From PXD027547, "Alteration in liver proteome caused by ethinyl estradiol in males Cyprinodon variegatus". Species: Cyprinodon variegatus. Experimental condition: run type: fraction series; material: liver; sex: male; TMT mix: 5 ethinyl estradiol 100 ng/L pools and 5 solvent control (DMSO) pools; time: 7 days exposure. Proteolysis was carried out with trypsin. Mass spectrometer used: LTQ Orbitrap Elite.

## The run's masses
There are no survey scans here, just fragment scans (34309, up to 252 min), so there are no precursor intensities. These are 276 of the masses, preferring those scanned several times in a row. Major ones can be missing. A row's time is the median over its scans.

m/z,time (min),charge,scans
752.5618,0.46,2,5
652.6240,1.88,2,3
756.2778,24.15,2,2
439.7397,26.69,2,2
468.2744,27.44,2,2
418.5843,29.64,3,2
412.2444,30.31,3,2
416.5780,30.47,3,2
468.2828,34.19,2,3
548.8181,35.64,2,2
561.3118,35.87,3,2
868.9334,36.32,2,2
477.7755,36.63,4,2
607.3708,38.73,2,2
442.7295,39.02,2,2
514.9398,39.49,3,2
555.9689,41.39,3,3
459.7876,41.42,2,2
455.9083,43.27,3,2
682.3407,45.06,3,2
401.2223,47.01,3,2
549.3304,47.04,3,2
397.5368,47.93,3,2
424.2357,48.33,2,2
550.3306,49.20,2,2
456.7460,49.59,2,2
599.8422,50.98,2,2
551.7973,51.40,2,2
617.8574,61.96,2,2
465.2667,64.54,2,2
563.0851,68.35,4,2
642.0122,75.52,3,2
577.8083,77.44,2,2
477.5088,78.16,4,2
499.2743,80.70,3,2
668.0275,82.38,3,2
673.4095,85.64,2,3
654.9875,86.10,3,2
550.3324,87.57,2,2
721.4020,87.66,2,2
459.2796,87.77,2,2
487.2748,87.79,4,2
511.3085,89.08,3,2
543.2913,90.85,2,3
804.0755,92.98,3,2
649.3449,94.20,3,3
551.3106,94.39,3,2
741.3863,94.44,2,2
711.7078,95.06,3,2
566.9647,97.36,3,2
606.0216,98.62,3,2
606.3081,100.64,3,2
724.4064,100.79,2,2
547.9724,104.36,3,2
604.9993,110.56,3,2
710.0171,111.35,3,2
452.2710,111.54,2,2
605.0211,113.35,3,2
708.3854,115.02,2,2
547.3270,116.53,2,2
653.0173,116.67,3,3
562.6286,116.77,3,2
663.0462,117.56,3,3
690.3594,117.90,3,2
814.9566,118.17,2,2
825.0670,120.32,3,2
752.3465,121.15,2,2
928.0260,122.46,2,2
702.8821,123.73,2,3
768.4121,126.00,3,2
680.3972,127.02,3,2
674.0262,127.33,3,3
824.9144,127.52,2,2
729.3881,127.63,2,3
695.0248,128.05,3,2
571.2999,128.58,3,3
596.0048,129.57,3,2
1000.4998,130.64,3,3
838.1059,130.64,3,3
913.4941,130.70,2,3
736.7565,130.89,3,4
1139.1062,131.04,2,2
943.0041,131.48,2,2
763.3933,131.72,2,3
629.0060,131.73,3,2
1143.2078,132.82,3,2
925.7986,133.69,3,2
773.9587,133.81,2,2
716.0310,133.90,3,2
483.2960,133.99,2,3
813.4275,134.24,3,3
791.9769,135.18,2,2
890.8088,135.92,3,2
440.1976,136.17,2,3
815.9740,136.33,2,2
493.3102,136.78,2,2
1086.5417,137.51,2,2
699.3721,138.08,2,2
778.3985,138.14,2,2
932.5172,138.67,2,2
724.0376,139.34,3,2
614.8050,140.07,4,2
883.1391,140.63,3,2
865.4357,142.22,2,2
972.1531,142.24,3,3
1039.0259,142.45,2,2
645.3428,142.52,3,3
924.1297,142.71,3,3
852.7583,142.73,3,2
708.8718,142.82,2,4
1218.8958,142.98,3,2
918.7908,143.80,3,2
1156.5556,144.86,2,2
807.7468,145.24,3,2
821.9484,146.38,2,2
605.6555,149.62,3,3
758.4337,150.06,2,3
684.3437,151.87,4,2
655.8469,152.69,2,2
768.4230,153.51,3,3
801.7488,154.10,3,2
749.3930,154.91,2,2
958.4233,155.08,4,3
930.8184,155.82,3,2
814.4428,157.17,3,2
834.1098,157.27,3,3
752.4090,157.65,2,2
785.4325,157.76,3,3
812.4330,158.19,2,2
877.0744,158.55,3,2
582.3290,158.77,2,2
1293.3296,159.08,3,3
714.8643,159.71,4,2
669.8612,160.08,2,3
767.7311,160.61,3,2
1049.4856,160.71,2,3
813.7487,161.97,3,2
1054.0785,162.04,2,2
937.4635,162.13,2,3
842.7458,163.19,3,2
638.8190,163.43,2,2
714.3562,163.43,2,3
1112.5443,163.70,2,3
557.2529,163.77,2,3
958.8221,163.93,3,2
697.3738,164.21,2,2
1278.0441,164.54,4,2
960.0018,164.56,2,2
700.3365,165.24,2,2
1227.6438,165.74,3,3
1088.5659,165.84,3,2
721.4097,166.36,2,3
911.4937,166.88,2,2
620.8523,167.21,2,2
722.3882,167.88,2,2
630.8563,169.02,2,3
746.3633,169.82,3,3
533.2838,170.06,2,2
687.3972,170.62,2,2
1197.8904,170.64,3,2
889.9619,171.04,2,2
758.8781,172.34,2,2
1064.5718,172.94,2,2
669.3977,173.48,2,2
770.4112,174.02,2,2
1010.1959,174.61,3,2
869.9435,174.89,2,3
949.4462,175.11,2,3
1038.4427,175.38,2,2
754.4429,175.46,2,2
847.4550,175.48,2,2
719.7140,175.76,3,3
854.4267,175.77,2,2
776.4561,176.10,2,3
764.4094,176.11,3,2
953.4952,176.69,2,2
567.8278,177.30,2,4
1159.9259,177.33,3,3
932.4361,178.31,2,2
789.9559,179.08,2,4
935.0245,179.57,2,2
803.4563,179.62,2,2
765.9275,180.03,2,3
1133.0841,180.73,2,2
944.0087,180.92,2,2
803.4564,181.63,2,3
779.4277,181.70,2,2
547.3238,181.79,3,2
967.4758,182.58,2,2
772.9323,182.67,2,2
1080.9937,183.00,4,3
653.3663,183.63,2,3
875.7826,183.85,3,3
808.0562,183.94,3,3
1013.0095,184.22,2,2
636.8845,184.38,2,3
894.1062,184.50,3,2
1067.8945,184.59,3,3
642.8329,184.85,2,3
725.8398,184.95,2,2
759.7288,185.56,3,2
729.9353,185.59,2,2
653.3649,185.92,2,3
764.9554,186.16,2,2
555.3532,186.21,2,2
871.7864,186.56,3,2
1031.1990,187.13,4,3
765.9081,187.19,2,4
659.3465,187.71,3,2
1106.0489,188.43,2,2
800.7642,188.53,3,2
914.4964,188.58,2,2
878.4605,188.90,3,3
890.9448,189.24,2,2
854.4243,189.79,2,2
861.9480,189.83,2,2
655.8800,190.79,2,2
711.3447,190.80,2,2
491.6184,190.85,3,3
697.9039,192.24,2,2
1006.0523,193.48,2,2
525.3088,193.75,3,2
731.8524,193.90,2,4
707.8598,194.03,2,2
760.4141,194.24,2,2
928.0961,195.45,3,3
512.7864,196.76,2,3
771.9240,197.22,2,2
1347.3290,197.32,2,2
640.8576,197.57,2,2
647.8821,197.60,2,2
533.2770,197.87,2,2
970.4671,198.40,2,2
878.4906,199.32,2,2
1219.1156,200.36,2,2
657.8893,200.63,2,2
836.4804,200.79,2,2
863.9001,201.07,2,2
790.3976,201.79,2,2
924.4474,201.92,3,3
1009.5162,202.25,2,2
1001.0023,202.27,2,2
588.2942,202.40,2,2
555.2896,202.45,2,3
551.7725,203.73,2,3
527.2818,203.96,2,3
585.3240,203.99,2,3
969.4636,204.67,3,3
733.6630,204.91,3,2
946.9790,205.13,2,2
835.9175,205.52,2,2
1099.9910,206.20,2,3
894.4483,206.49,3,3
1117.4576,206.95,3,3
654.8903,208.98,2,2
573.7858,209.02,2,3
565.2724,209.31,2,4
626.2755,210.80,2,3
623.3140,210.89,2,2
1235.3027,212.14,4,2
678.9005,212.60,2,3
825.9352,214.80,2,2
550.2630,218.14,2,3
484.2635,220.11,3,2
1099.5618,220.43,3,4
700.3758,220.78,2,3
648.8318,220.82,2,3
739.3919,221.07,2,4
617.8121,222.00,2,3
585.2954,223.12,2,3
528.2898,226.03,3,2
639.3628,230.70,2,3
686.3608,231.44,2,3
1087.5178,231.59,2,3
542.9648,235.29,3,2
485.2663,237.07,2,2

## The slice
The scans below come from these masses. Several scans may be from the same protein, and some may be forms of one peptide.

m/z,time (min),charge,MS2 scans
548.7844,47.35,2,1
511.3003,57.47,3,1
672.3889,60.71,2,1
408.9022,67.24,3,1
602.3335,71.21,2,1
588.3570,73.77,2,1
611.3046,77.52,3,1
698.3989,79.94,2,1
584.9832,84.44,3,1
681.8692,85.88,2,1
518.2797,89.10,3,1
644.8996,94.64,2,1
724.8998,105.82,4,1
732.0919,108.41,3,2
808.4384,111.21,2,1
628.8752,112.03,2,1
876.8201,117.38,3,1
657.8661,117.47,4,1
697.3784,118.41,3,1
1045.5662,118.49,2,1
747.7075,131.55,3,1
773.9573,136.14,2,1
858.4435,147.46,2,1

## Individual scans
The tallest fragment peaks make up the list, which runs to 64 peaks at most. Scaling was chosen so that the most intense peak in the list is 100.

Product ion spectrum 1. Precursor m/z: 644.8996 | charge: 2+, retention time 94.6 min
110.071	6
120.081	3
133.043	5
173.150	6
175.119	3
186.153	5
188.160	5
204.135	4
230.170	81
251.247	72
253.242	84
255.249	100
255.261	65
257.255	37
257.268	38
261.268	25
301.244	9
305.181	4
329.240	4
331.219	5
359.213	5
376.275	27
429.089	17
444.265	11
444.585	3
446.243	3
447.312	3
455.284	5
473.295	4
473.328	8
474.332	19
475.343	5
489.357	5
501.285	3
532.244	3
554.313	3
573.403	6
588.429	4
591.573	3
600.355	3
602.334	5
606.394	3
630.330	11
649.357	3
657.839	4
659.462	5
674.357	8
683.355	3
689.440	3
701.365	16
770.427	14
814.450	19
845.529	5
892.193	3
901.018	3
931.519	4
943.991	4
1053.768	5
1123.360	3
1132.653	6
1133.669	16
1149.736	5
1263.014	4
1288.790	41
Annotated peaks:
ion	m/z
y1	376.275
y2	475.343
y3	588.429
y4	659.462
y6	845.529
b1	329.240
b2	444.265
b3	501.285
b4	630.330
b5	701.365
b6	814.450
b5-H2O	683.355
a1	301.244
a3	473.295
a4	602.334
prec	1288.790
whole tag	230.170
Sequence: (tmt)-VDGEALVK(tmt) (probable, 90%)
Source protein: Huntingtin (A0A3Q2D0P4)

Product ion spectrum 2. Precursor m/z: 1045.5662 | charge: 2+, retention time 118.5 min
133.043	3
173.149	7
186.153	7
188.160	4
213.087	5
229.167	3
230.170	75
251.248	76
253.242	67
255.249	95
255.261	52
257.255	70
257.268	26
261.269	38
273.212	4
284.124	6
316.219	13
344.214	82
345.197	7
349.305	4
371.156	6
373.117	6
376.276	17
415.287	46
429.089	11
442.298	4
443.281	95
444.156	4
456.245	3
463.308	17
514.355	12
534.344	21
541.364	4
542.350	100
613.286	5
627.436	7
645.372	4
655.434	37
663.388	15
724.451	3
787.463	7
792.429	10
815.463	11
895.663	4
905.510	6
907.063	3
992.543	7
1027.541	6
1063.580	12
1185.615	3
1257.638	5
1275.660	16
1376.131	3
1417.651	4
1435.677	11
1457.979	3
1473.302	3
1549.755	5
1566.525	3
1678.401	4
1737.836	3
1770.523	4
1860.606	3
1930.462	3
Annotated peaks:
ion	m/z
y1	376.276
y2	463.308
y3	534.344
y4	663.388
y5	792.429
y6	905.510
y7	992.543
y8	1063.580
y10	1275.660
b1	344.214
b2	443.281
b3	542.350
b4	655.434
b5	815.463
b7	1027.541
b9	1185.615
y4-H2O	645.372
a1	316.219
a2	415.287
a3	514.355
a4	627.436
a5	787.463
internal PD	213.087
internal PDA	284.124
internal PDAS	371.156
internal C(cam)PD	373.117
internal C(cam)PDA	444.156
internal PDASLE	613.286
immonium C(cam)	133.043
whole tag	230.170
Sequence: (tmt)-NVVIC(cam)PDASLEEASK(tmt) (confident, 99%)
Source protein: protein deglycase (A0A3Q2CVU6)

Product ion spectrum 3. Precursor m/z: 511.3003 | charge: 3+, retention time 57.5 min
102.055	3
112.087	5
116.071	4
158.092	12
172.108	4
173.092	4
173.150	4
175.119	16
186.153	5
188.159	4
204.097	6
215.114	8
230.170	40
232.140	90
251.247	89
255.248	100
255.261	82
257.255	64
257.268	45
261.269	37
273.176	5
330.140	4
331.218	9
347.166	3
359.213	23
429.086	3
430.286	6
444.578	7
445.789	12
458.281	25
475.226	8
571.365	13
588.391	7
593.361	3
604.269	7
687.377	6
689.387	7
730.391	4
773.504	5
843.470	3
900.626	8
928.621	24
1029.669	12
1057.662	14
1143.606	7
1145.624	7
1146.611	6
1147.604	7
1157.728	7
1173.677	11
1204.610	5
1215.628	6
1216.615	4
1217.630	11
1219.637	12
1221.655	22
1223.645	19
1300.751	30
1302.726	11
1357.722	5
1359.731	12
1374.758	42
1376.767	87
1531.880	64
Annotated peaks:
ion	m/z
y1	175.119
y2	232.140
y3	347.166
y4	475.226
y5	604.269
y8	1173.677
b1	359.213
b2	458.281
b3	571.365
b4	928.621
b5	1057.662
b6++	593.361
b7	1300.751
y1-NH3	158.092
y2-NH3	215.114
y3-NH3	330.140
a1	331.218
a2	430.286
a4	900.626
a5	1029.669
prec	1531.880
internal K(tmt)EQD	730.391
immonium E	102.055
immonium R-NH3	112.087
whole tag	230.170
Sequence: (tmt)-EVLK(tmt)EQDGR (confident, 99%)
Source protein: protein deglycase (A0A3Q2CVU6)

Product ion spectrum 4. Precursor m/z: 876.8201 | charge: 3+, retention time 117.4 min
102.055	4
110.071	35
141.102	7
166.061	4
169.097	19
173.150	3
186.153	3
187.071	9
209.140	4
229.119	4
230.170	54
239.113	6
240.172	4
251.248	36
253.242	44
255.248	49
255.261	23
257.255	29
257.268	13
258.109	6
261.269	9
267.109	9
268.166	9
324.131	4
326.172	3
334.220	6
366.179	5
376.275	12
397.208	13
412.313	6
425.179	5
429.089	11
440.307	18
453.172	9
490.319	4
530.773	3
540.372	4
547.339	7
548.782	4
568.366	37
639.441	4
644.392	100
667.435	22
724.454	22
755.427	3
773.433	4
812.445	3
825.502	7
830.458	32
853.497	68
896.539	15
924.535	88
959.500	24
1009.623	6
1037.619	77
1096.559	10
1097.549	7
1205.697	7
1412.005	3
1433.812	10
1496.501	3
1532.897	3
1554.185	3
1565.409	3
Annotated peaks:
ion	m/z
y1	376.275
y2	490.319
y3	547.339
y4	644.392
y5	773.433
y6	830.458
y7	959.500
y8	1096.559
y8++	548.782
b2	440.307
b3	568.366
b4	667.435
b5	724.454
b6	853.497
b7	924.535
b8	1037.619
b12	1433.812
b13	1532.897
y5-H2O	755.427
y6-H2O	812.445
a2	412.313
a3	540.372
a4	639.441
a6	825.502
a7	896.539
a8	1009.623
internal PA-CO	141.102
internal PA	169.097
internal GE	187.071
internal VE	229.119
internal HE-CO	239.113
internal GEA	258.109
internal HE	267.109
internal PAV	268.166
internal HEG	324.131
internal EVH	366.179
internal PAVE	397.208
internal HEGE	453.172
immonium E	102.055
immonium H	110.071
whole tag	230.170
Sequence: (tmt)-PIQVGEALPAVEVHEGEPGNK(tmt) (confident, 99%)
Source protein: Peroxiredoxin-5 (A0A3Q2E111)

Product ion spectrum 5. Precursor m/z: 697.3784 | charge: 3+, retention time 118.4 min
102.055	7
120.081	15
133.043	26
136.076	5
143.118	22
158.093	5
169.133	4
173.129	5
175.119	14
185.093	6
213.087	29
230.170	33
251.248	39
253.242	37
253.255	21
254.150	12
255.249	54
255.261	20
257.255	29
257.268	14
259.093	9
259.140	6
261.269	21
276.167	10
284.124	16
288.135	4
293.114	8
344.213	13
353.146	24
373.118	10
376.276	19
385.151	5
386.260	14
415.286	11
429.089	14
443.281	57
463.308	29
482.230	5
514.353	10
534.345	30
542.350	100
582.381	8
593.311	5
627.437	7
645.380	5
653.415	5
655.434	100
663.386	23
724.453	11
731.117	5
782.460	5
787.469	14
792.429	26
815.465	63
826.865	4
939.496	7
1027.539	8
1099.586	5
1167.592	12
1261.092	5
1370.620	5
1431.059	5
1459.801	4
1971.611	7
Same neutral mass as scan 2, in a different charge state and at about the same time. Shared peaks include scan 2's b4, b5, b7, y1, y2, y3, y4 and y5.
Annotated peaks:
ion	m/z
y1	376.276
y2	463.308
y3	534.345
y4	663.386
y5	792.429
b1	344.213
b2	443.281
b3	542.350
b4	655.434
b5	815.465
b7	1027.539
y4-H2O	645.380
b9-H2O	1167.592
a2	415.286
a3	514.353
a4	627.437
a5	787.469
internal PD-CO	185.093
internal PD	213.087
internal EE	259.093
internal PDA	284.124
internal C(cam)PD	373.118
immonium E	102.055
immonium C(cam)	133.043
whole tag	230.170
Sequence: (tmt)-NVVIC(cam)PDASLEEASK(tmt) (confident, 99%)
Source protein: protein deglycase (A0A3Q2CVU6)

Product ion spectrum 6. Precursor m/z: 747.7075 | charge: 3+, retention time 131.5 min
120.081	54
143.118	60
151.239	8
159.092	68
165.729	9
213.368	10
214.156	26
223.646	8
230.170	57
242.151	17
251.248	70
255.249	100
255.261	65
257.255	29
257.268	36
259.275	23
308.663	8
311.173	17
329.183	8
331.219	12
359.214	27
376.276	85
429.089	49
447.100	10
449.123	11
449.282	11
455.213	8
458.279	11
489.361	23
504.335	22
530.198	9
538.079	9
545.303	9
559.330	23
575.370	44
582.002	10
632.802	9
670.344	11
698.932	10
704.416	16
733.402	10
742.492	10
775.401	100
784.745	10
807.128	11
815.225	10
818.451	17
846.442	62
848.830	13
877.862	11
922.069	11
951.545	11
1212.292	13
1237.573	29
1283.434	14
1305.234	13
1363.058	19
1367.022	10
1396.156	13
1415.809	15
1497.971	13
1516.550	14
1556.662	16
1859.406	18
Annotated peaks:
ion	m/z
y1	376.276
y2	504.335
y3	575.370
y4	704.416
y5	818.451
b1	359.214
b2	458.279
b3	559.330
b5	775.401
b6	846.442
b9	1237.573
a1	331.219
immonium F	120.081
immonium W	159.092
whole tag	230.170
Sequence: (tmt)-EVTTDAFEDWNEAQK(tmt) (confident, 99%)
Source protein: ER membrane protein complex subunit 8 (A0A3Q2DE62)

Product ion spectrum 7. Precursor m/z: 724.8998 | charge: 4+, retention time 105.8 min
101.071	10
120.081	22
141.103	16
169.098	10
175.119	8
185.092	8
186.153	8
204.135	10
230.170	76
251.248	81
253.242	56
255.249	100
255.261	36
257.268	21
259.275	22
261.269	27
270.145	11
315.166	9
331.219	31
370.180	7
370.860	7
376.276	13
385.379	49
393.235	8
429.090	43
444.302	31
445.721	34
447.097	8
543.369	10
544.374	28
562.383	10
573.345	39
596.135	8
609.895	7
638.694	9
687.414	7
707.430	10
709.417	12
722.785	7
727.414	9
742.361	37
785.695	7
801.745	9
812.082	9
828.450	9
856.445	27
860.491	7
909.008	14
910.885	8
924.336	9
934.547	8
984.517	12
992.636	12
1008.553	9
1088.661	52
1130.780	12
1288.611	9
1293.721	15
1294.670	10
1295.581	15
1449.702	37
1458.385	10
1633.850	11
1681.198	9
Annotated peaks:
ion	m/z
y1	376.276
y5	1088.661
y8++	709.417
b2	444.302
b3	573.345
b5	727.414
b7	984.517
immonium Q	101.071
whole tag	230.170
Sequence: (tmt)-LTEPGQEPPSVDSEIPK(tmt)EEK(tmt) (probable, 90%)
Source protein: Lectin, mannose-binding, 1 (A0A3Q2E995)

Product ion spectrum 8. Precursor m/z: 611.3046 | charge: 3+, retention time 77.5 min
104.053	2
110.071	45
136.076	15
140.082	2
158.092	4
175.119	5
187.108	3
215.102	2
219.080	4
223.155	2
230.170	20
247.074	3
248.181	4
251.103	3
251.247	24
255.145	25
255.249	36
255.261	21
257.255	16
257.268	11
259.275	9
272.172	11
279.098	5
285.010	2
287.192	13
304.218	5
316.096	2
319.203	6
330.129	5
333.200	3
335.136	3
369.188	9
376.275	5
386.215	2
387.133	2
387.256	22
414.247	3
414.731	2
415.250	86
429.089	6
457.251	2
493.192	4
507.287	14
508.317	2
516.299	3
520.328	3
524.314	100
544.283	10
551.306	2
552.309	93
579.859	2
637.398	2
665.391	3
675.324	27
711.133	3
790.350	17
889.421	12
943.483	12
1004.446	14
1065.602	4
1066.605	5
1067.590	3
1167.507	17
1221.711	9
Annotated peaks:
ion	m/z
y1	175.119
y2	272.172
y3	386.215
y4	457.251
y5	544.283
y6	675.324
y7	790.350
y8	889.421
y9	1004.446
y10	1167.507
b1	287.192
b2	415.250
b3	552.309
b4	665.391
b4++	333.200
b5++	414.731
b6	943.483
y1-NH3	158.092
y2-NH3	255.145
y3-NH3	369.188
a2	387.256
a3	524.314
a4	637.398
internal DV-CO	187.108
internal DV	215.102
internal MS	219.080
internal DM	247.074
internal YD-CO	251.103
internal YD	279.098
internal DVD	330.129
internal YDVD	493.192
immonium M	104.053
immonium H	110.071
immonium Y	136.076
whole tag	230.170
Sequence: (tmt)-GQHIYDVDMSANPR (confident, 99%)
Source protein: Hemopexin a (A0A3Q2DKT4)

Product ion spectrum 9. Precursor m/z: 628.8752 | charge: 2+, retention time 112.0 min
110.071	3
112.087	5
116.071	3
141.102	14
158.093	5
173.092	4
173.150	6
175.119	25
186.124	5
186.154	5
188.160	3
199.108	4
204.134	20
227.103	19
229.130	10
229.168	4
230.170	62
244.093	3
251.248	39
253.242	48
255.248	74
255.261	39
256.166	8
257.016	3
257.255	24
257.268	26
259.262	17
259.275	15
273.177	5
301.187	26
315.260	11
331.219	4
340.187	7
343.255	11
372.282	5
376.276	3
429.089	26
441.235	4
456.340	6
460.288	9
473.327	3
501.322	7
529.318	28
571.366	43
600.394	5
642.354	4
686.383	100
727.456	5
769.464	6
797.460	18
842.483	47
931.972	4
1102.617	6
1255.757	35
Annotated peaks:
ion	m/z
y1	175.119
y4	460.288
y6	686.383
b1	343.255
b2	456.340
b3	571.366
b5	797.460
y1-NH3	158.093
y2-NH3	229.130
a1	315.260
a5	769.464
internal PEL	340.187
internal PELT	441.235
immonium R-NH3	112.087
whole tag	230.170
Sequence: (tmt)-ILDPELTAR (possible, 50%)
Source protein: Mitochondrial ribosomal protein S28 (A0A3Q2CKD8), if the peptide is right

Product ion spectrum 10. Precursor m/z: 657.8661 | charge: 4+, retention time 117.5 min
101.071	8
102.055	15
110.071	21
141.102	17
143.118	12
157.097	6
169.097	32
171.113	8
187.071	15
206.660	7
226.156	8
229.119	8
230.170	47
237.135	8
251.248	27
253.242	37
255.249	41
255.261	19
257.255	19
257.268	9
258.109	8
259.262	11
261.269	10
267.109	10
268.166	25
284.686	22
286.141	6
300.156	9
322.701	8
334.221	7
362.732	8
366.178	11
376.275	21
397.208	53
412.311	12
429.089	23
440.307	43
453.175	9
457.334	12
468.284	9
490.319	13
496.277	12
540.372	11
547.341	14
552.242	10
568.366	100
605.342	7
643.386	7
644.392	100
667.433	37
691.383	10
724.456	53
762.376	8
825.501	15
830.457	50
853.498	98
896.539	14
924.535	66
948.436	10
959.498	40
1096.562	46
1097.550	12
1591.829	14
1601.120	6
The same neutral mass as scan 4, at another charge and at about the same time. Recurring here: that scan's b7, y1, y2, y3, y4, y6, y7 and y8.
Annotated peaks:
ion	m/z
y1	376.275
y2	490.319
y3	547.341
y4	644.392
y4++	322.701
y6	830.457
y7	959.498
y8	1096.562
y13	1591.829
b2	440.307
b3	568.366
b4	667.433
b5	724.456
b6	853.498
b7	924.535
a2	412.311
a3	540.372
a6	825.501
a7	896.539
internal PA-CO	141.102
internal AV-CO	143.118
internal VG	157.097
internal PA	169.097
internal AV	171.113
internal GE	187.071
internal VE	229.119
internal VH	237.135
internal GEA	258.109
internal HE	267.109
internal PAV	268.166
internal VGE	286.141
internal AVE	300.156
internal EVH	366.178
internal PAVE	397.208
internal HEGE	453.175
internal PAVEV	496.277
immonium Q	101.071
immonium E	102.055
immonium H	110.071
whole tag	230.170
Sequence: (tmt)-PIQVGEALPAVEVHEGEPGNK(tmt) (confident, 99%)
Source protein: Peroxiredoxin-5 (A0A3Q2E111)

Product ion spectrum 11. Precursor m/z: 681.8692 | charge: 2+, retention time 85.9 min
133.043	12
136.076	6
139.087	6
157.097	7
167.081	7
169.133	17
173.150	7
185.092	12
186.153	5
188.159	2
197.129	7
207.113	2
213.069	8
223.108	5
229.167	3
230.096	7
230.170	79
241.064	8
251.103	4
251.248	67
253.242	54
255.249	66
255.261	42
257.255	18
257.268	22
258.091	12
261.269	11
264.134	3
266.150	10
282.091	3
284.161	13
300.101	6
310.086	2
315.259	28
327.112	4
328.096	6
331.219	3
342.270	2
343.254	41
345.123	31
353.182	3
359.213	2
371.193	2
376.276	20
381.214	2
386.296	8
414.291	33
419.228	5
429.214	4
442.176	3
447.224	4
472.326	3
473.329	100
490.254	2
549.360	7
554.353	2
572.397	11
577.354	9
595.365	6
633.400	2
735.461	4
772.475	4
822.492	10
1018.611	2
Annotated peaks:
ion	m/z
y1	376.276
y2	473.329
y3	572.397
y4	735.461
y5	822.492
y7	1018.611
b2	258.091
b3	345.123
b4	442.176
b3-H2O	327.112
a1	133.043
a2	230.096
internal SPV-H2O	266.150
internal SPV	284.161
internal SPVS	371.193
internal PSPV	381.214
internal PVSY	447.224
immonium Y	136.076
whole tag	230.170
Sequence: C(cam)PSPVSYVPK(tmt) (confident, 99%)
Source protein: UDP-glucuronosyltransferase (A0A3Q2DCU6)

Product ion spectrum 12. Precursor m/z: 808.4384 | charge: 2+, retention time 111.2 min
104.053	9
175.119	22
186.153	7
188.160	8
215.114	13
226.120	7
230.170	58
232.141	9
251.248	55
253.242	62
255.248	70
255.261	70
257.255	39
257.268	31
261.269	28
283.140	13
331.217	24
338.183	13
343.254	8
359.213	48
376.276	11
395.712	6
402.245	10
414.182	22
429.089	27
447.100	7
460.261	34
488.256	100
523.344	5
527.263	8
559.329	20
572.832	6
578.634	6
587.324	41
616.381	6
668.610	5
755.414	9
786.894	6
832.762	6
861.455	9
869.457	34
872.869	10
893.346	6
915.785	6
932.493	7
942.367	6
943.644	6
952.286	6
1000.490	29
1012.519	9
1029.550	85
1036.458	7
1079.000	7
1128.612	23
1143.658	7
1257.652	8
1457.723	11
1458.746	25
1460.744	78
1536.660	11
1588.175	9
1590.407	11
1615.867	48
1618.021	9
Annotated peaks:
ion	m/z
y1	175.119
y2	232.141
y4	402.245
y6	616.381
y9	861.455
y10	932.493
y11	1029.550
y12	1128.612
y13	1257.652
b1	359.213
b2	488.256
b3	587.324
b5	755.414
b7	869.457
b8	1000.490
y2-NH3	215.114
y11-NH3	1012.519
a1	331.217
a2	460.261
a3	559.329
prec	1615.867
internal PAG	226.120
internal PAGG	283.140
internal PAGGM	414.182
internal PAGGMI	527.263
immonium M	104.053
whole tag	230.170
Sequence: (tmt)-EEVPAGGMITGIGR (confident, 99%)
Source protein: Methylcrotonoyl-CoA carboxylase beta chain, mitochondrial (A0A3Q2CWN8)

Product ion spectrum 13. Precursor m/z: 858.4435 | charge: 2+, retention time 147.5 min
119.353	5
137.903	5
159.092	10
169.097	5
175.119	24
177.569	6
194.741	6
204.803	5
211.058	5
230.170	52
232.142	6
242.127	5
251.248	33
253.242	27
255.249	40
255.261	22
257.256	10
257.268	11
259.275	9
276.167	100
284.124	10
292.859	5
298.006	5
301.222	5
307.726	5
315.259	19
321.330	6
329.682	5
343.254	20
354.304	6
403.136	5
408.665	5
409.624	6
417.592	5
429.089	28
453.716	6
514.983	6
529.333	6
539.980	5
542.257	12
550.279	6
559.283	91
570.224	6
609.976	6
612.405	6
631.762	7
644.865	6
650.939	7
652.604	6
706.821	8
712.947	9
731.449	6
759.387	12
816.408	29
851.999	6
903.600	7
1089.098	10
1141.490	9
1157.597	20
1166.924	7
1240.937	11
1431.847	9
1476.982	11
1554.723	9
Annotated peaks:
ion	m/z
y1	175.119
y2	276.167
y5	559.283
b1	343.254
b2	529.333
b4	759.387
b5	816.408
b8	1157.597
y5-NH3	542.257
a1	315.259
internal DPA	284.124
immonium W	159.092
whole tag	230.170
Sequence: (tmt)-LWDDGIIDPADTR (confident, 99%)
Source protein: Methylcrotonoyl-CoA carboxylase beta chain, mitochondrial (A0A3Q2CWN8)

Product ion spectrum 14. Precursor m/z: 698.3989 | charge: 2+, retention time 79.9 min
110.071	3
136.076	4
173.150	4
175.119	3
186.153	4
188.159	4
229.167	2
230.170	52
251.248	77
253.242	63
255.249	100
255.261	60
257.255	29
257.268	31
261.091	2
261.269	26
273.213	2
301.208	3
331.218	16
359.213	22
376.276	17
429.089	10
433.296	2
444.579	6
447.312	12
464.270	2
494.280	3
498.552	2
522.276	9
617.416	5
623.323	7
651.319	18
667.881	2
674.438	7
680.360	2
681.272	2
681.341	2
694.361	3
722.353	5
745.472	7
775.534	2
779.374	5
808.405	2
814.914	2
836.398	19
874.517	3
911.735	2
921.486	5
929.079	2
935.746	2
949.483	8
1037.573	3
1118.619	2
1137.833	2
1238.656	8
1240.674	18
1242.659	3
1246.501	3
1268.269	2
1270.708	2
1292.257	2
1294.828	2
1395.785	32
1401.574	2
Annotated peaks:
ion	m/z
y1	376.276
y2	447.312
y4	617.416
y5	674.438
y6	745.472
y7	874.517
y8	1037.573
b1	359.213
b2	522.276
b3	651.319
b4	722.353
b5	779.374
b6	836.398
b7	949.483
a1	331.218
a2	494.280
a3	623.323
a4	694.361
a6	808.405
a7	921.486
prec	1395.785
immonium Y	136.076
whole tag	230.170
Sequence: (tmt)-EYEAGGIAK(tmt) (confident, 99%)
Source protein: Methylcrotonoyl-CoA carboxylase beta chain, mitochondrial (A0A3Q2CWN8)

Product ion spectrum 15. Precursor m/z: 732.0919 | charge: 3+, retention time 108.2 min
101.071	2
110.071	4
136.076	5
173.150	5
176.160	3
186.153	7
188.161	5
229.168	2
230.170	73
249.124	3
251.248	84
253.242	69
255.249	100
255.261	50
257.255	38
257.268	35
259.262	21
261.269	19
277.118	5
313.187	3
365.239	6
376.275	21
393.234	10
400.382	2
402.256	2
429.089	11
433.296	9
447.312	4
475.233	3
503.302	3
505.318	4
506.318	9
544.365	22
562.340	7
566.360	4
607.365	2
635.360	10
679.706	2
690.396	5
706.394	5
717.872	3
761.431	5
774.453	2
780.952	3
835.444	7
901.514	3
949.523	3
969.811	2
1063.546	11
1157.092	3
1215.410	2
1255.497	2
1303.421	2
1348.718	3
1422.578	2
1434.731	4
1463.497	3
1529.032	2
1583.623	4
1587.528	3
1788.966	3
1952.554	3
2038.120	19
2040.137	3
Annotated peaks:
ion	m/z
y1	376.275
y2	447.312
y3	544.365
y6++	566.360
y12++	901.514
b1	393.234
b2	506.318
b3	635.360
b4	706.394
b5	835.444
b7	1063.546
a1	365.239
a3	607.365
immonium Y	136.076
whole tag	230.170
Sequence: (tmt)-YLEAELDETK(tmt)PAK(tmt) (confident, 99%)
Source protein: NADH dehydrogenase [ubiquinone] 1 alpha subcomplex subunit 9, mitochondrial (A0A3Q2CG46)

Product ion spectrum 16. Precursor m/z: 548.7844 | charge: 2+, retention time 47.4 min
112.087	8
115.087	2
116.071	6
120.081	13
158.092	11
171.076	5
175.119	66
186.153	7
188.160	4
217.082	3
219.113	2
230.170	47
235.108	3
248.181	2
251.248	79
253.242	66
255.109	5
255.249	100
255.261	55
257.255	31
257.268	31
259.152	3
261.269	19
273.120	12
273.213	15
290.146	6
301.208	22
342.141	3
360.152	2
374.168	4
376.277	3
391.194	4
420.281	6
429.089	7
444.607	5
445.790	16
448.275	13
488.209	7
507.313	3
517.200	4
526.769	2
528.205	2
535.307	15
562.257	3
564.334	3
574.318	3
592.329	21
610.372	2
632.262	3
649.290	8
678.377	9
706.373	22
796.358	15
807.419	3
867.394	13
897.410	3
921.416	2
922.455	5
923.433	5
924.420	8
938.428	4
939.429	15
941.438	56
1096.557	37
Annotated peaks:
ion	m/z
y1	175.119
y2	290.146
y3	391.194
y5	562.257
y6	649.290
y7	796.358
b1	301.208
b2	448.275
b3	535.307
b4	592.329
b5	706.373
b6	807.419
b7	922.455
y1-NH3	158.092
y2-NH3	273.120
y3-NH3	374.168
y4-NH3	488.209
y6-NH3	632.262
b4-H2O	574.318
a1	273.213
a2	420.281
a3	507.313
a4	564.334
a5	678.377
prec	1096.557
internal SGNT	360.152
immonium R-NH3	112.087
immonium F	120.081
whole tag	230.170
Sequence: (tmt)-AFSGNTDR (confident, 99%)
Source protein: UDP-glucuronosyltransferase (A0A3Q2DCU6)

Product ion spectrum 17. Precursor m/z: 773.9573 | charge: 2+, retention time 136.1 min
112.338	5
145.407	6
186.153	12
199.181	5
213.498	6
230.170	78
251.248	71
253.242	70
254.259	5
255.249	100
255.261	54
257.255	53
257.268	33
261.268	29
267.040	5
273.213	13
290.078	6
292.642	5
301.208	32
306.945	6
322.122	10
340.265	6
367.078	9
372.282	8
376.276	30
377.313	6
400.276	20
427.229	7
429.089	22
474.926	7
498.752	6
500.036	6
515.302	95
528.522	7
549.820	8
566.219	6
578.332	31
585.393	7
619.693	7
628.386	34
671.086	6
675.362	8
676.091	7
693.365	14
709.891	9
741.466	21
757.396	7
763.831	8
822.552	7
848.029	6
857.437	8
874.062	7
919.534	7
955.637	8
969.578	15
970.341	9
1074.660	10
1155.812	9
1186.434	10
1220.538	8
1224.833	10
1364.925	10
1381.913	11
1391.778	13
Annotated peaks:
ion	m/z
y1	376.276
y3	578.332
y4	693.365
y6	919.534
b1	301.208
b2	400.276
b3	515.302
b4	628.386
b5	741.466
b7	969.578
y4-H2O	675.362
a1	273.213
a2	372.282
whole tag	230.170
Sequence: (tmt)-AVDLLLDSDK(tmt) (confident, 99%)
Source protein: Peroxiredoxin-5 (A0A3Q2E111)

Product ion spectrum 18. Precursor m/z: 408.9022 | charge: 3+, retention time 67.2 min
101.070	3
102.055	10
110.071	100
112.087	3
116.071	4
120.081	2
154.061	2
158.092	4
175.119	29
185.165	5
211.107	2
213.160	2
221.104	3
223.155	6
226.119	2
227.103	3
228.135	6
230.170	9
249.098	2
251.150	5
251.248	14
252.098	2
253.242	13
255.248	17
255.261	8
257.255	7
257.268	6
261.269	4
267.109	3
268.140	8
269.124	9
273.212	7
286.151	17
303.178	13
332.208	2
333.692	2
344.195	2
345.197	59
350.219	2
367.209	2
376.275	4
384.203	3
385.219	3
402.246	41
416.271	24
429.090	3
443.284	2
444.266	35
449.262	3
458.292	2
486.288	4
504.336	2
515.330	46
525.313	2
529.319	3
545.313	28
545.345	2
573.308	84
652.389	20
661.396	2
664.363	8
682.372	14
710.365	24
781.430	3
Annotated peaks:
ion	m/z
y1	175.119
y2	303.178
y3	402.246
y4	515.330
y5	652.389
y6	781.430
b1	345.197
b2	444.266
b3	573.308
b4	710.365
y1-NH3	158.092
y2-NH3	286.151
y3-NH3	385.219
a2	416.271
a3	545.313
a4	682.372
internal LV-CO	185.165
internal LV	213.160
internal HL-CO	223.155
internal VQ	228.135
internal EH-H2O	249.098
internal HL	251.150
internal EH	267.109
internal HLV	350.219
immonium Q	101.070
immonium E	102.055
immonium H	110.071
immonium R-NH3	112.087
whole tag	230.170
Sequence: (tmt)-DVEHLVQR (confident, 99%)
Source protein: Lectin, mannose-binding, 1 (A0A3Q2E995)

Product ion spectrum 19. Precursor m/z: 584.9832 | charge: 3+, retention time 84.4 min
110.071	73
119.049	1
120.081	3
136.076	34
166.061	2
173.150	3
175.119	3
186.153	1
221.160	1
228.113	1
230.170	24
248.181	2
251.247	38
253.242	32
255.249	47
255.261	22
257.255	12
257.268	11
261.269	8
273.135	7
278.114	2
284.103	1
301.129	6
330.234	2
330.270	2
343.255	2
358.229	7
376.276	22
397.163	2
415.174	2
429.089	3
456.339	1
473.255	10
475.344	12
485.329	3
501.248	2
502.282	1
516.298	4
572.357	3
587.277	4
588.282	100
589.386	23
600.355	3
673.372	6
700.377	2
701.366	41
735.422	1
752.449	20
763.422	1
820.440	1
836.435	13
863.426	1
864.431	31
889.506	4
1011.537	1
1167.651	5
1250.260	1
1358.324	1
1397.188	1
Annotated peaks:
ion	m/z
y1	376.276
y2	475.344
y3	589.386
y4	752.449
y5	889.506
b1	358.229
b2	473.255
b3	588.282
b4	701.366
b5	864.431
b6++	501.248
y3-NH3	572.357
y4-NH3	735.422
a1	330.234
a4	673.372
a5	836.435
internal YH-CO	273.135
internal YN	278.114
internal YH	301.129
internal HYN	415.174
immonium H	110.071
immonium Y	136.076
whole tag	230.170
Sequence: (tmt)-QDDIYHYNVK(tmt) (confident, 99%)
Source protein: Hemopexin a (A0A3Q2DKT4)

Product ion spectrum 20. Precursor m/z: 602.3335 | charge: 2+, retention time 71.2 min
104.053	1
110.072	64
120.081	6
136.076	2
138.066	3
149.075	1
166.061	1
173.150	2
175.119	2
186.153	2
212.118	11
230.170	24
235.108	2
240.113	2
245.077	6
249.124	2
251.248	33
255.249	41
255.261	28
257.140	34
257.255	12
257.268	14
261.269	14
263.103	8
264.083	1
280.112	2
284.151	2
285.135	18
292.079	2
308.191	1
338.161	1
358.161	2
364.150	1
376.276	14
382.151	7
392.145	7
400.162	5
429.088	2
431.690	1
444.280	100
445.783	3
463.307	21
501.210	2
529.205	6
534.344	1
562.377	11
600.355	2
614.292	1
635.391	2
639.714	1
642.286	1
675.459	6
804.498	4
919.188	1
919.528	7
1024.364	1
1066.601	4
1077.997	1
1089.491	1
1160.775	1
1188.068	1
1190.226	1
Annotated peaks:
ion	m/z
y1	376.276
y2	463.307
y3	562.377
y4	675.459
y5	804.498
y6	919.528
y7	1066.601
b2	285.135
b3	400.162
b4	529.205
b5	642.286
b3-H2O	382.151
a2	257.140
a4	501.210
a5	614.292
internal DEL	358.161
internal FDE	392.145
immonium H	110.072
immonium F	120.081
whole tag	230.170
Sequence: HFDELVSK(tmt) (confident, 99%)
Source protein: UDP-glucuronosyltransferase (A0A3Q2DCU6)

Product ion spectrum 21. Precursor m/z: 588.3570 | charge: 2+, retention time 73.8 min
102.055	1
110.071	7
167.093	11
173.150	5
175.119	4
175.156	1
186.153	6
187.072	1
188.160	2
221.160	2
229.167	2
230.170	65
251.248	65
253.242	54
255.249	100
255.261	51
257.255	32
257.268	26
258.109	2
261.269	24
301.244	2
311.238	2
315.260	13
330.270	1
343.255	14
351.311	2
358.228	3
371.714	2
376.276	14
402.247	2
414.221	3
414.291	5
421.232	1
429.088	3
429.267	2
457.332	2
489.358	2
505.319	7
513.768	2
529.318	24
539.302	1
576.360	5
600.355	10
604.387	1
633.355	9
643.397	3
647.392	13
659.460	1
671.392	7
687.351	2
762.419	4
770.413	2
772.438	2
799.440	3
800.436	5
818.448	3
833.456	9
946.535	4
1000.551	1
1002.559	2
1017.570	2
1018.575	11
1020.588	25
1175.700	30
Annotated peaks:
ion	m/z
y1	376.276
y2	505.319
y3	576.360
y4	647.392
y5	762.419
y6	833.456
b1	343.255
b2	414.291
b3	529.318
b4	600.355
b5	671.392
b6	800.436
a1	315.260
a5	643.397
a6	772.438
prec	1175.700
immonium E	102.055
whole tag	230.170
Sequence: (tmt)-LADAAEK(tmt) (confident, 99%)
Source protein: Mitochondrial proton/calcium exchanger protein (A0A3Q2CFZ5)

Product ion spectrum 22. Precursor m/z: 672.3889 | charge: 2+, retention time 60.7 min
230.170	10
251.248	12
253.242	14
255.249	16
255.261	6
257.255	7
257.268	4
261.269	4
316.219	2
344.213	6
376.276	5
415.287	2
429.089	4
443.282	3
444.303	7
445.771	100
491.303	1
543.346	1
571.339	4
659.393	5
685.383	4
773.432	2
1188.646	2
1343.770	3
Annotated peaks:
ion	m/z
y1	376.276
y2	491.303
y4	659.393
y5	773.432
b1	344.213
b2	443.282
b3	571.339
b4	685.383
a1	316.219
a2	415.287
a3	543.346
prec	1343.770
whole tag	230.170
Sequence: (tmt)-NVQNPADK(tmt) (confident, 99%)
Source protein: Lectin, mannose-binding, 1 (A0A3Q2E995)

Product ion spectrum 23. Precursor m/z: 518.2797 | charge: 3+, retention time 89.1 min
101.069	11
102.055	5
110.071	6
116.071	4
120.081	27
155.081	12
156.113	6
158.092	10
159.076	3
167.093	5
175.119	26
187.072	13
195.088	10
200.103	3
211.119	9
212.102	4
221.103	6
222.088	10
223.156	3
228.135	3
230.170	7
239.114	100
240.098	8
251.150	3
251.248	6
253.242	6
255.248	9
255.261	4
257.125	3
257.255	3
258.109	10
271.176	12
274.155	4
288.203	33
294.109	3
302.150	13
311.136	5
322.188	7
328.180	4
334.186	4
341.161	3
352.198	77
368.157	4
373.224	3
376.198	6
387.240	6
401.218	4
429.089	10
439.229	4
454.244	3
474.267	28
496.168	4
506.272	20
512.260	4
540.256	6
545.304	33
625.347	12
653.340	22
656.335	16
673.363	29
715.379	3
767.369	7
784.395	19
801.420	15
Annotated peaks:
ion	m/z
y1	175.119
y2	288.203
y4	474.267
y5	545.304
y6	673.363
y7	801.420
y7++	401.218
b2	239.114
b3	352.198
b5	506.272
b6	653.340
y1-NH3	158.092
y2-NH3	271.176
y6-NH3	656.335
y6-H2O++	328.180
y7-NH3	784.395
b2-H2O	221.103
b3-H2O	334.186
a2	211.119
a6	625.347
internal PG	155.081
internal GE-CO	159.076
internal GE	187.072
internal QA	200.103
internal HL-CO	223.156
internal VQ	228.135
internal AGE-H2O	240.098
internal HL	251.150
internal QQ	257.125
internal AGE	258.109
internal PGF	302.150
immonium Q	101.069
immonium E	102.055
immonium H	110.071
immonium F	120.081
Sequence: THLPGFVQQAGELR (confident, 99%)
Source protein: Peroxiredoxin-5 (A0A3Q2E111)

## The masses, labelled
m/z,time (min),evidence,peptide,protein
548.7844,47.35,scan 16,(tmt)-AFSGNTDR,UDP-glucuronosyltransferase (A0A3Q2DCU6)
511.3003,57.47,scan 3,(tmt)-EVLK(tmt)EQDGR,protein deglycase (A0A3Q2CVU6)
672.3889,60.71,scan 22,(tmt)-NVQNPADK(tmt),"Lectin, mannose-binding, 1 (A0A3Q2E995)"
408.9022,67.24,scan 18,(tmt)-DVEHLVQR,"Lectin, mannose-binding, 1 (A0A3Q2E995)"
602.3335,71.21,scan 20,HFDELVSK(tmt),UDP-glucuronosyltransferase (A0A3Q2DCU6)
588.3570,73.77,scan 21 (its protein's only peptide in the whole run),(tmt)-LADAAEK(tmt),Mitochondrial proton/calcium exchanger protein (A0A3Q2CFZ5) (rests on one peptide)
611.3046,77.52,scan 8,(tmt)-GQHIYDVDMSANPR,Hemopexin a (A0A3Q2DKT4)
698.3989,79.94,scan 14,(tmt)-EYEAGGIAK(tmt),"Methylcrotonoyl-CoA carboxylase beta chain, mitochondrial (A0A3Q2CWN8)"
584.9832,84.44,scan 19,(tmt)-QDDIYHYNVK(tmt),Hemopexin a (A0A3Q2DKT4)
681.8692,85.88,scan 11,C(cam)PSPVSYVPK(tmt),UDP-glucuronosyltransferase (A0A3Q2DCU6)
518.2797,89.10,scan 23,THLPGFVQQAGELR,Peroxiredoxin-5 (A0A3Q2E111)
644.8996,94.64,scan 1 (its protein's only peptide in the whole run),(tmt)-VDGEALVK(tmt),Huntingtin (A0A3Q2D0P4) (rests on one peptide)
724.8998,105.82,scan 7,(tmt)-LTEPGQEPPSVDSEIPK(tmt)EEK(tmt),"Lectin, mannose-binding, 1 (A0A3Q2E995)"
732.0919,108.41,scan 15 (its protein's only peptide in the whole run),(tmt)-YLEAELDETK(tmt)PAK(tmt),"NADH dehydrogenase [ubiquinone] 1 alpha subcomplex subunit 9, mitochondrial (A0A3Q2CG46) (rests on one peptide)"
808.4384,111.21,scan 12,(tmt)-EEVPAGGMITGIGR,"Methylcrotonoyl-CoA carboxylase beta chain, mitochondrial (A0A3Q2CWN8)"
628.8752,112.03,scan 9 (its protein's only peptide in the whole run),(tmt)-ILDPELTAR (uncertain),"Mitochondrial ribosomal protein S28 (A0A3Q2CKD8), if the peptide is right (rests on one peptide)"
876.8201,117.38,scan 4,(tmt)-PIQVGEALPAVEVHEGEPGNK(tmt),Peroxiredoxin-5 (A0A3Q2E111)
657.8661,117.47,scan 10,(tmt)-PIQVGEALPAVEVHEGEPGNK(tmt),Peroxiredoxin-5 (A0A3Q2E111)
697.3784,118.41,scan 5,(tmt)-NVVIC(cam)PDASLEEASK(tmt),protein deglycase (A0A3Q2CVU6)
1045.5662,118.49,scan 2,(tmt)-NVVIC(cam)PDASLEEASK(tmt),protein deglycase (A0A3Q2CVU6)
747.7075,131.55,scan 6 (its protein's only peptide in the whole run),(tmt)-EVTTDAFEDWNEAQK(tmt),ER membrane protein complex subunit 8 (A0A3Q2DE62) (rests on one peptide)
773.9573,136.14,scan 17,(tmt)-AVDLLLDSDK(tmt),Peroxiredoxin-5 (A0A3Q2E111)
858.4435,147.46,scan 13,(tmt)-LWDDGIIDPADTR,"Methylcrotonoyl-CoA carboxylase beta chain, mitochondrial (A0A3Q2CWN8)"

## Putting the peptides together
- Scans 2, 3 and 5: 2 peptides of protein deglycase (A0A3Q2CVU6). These scans cover residues 49-63 and 90-98 of its 189 residues.
- Scans 4, 10, 17 and 23: 3 peptides of Peroxiredoxin-5 (A0A3Q2E111). These scans cover residues 30-50, 78-91 and 135-144 of its 190 residues.
- Scans 7, 18 and 22: 3 peptides of Lectin, mannose-binding, 1 (A0A3Q2E995). These scans cover residues 262-281 and 446-461 of its 509 residues.
- Scans 8 and 19: 2 peptides of Hemopexin a (A0A3Q2DKT4). These scans cover residues 147-156 and 342-355 of its 417 residues.
- Scans 11, 16 and 20: 3 peptides of UDP-glucuronosyltransferase (A0A3Q2DCU6). These scans cover residues 185-202 and 228-235 of its 527 residues.
- Scans 12, 13 and 14: 3 peptides of Methylcrotonoyl-CoA carboxylase beta chain, mitochondrial (A0A3Q2CWN8). These scans cover residues 113-126, 413-421 and 527-539 of its 564 residues.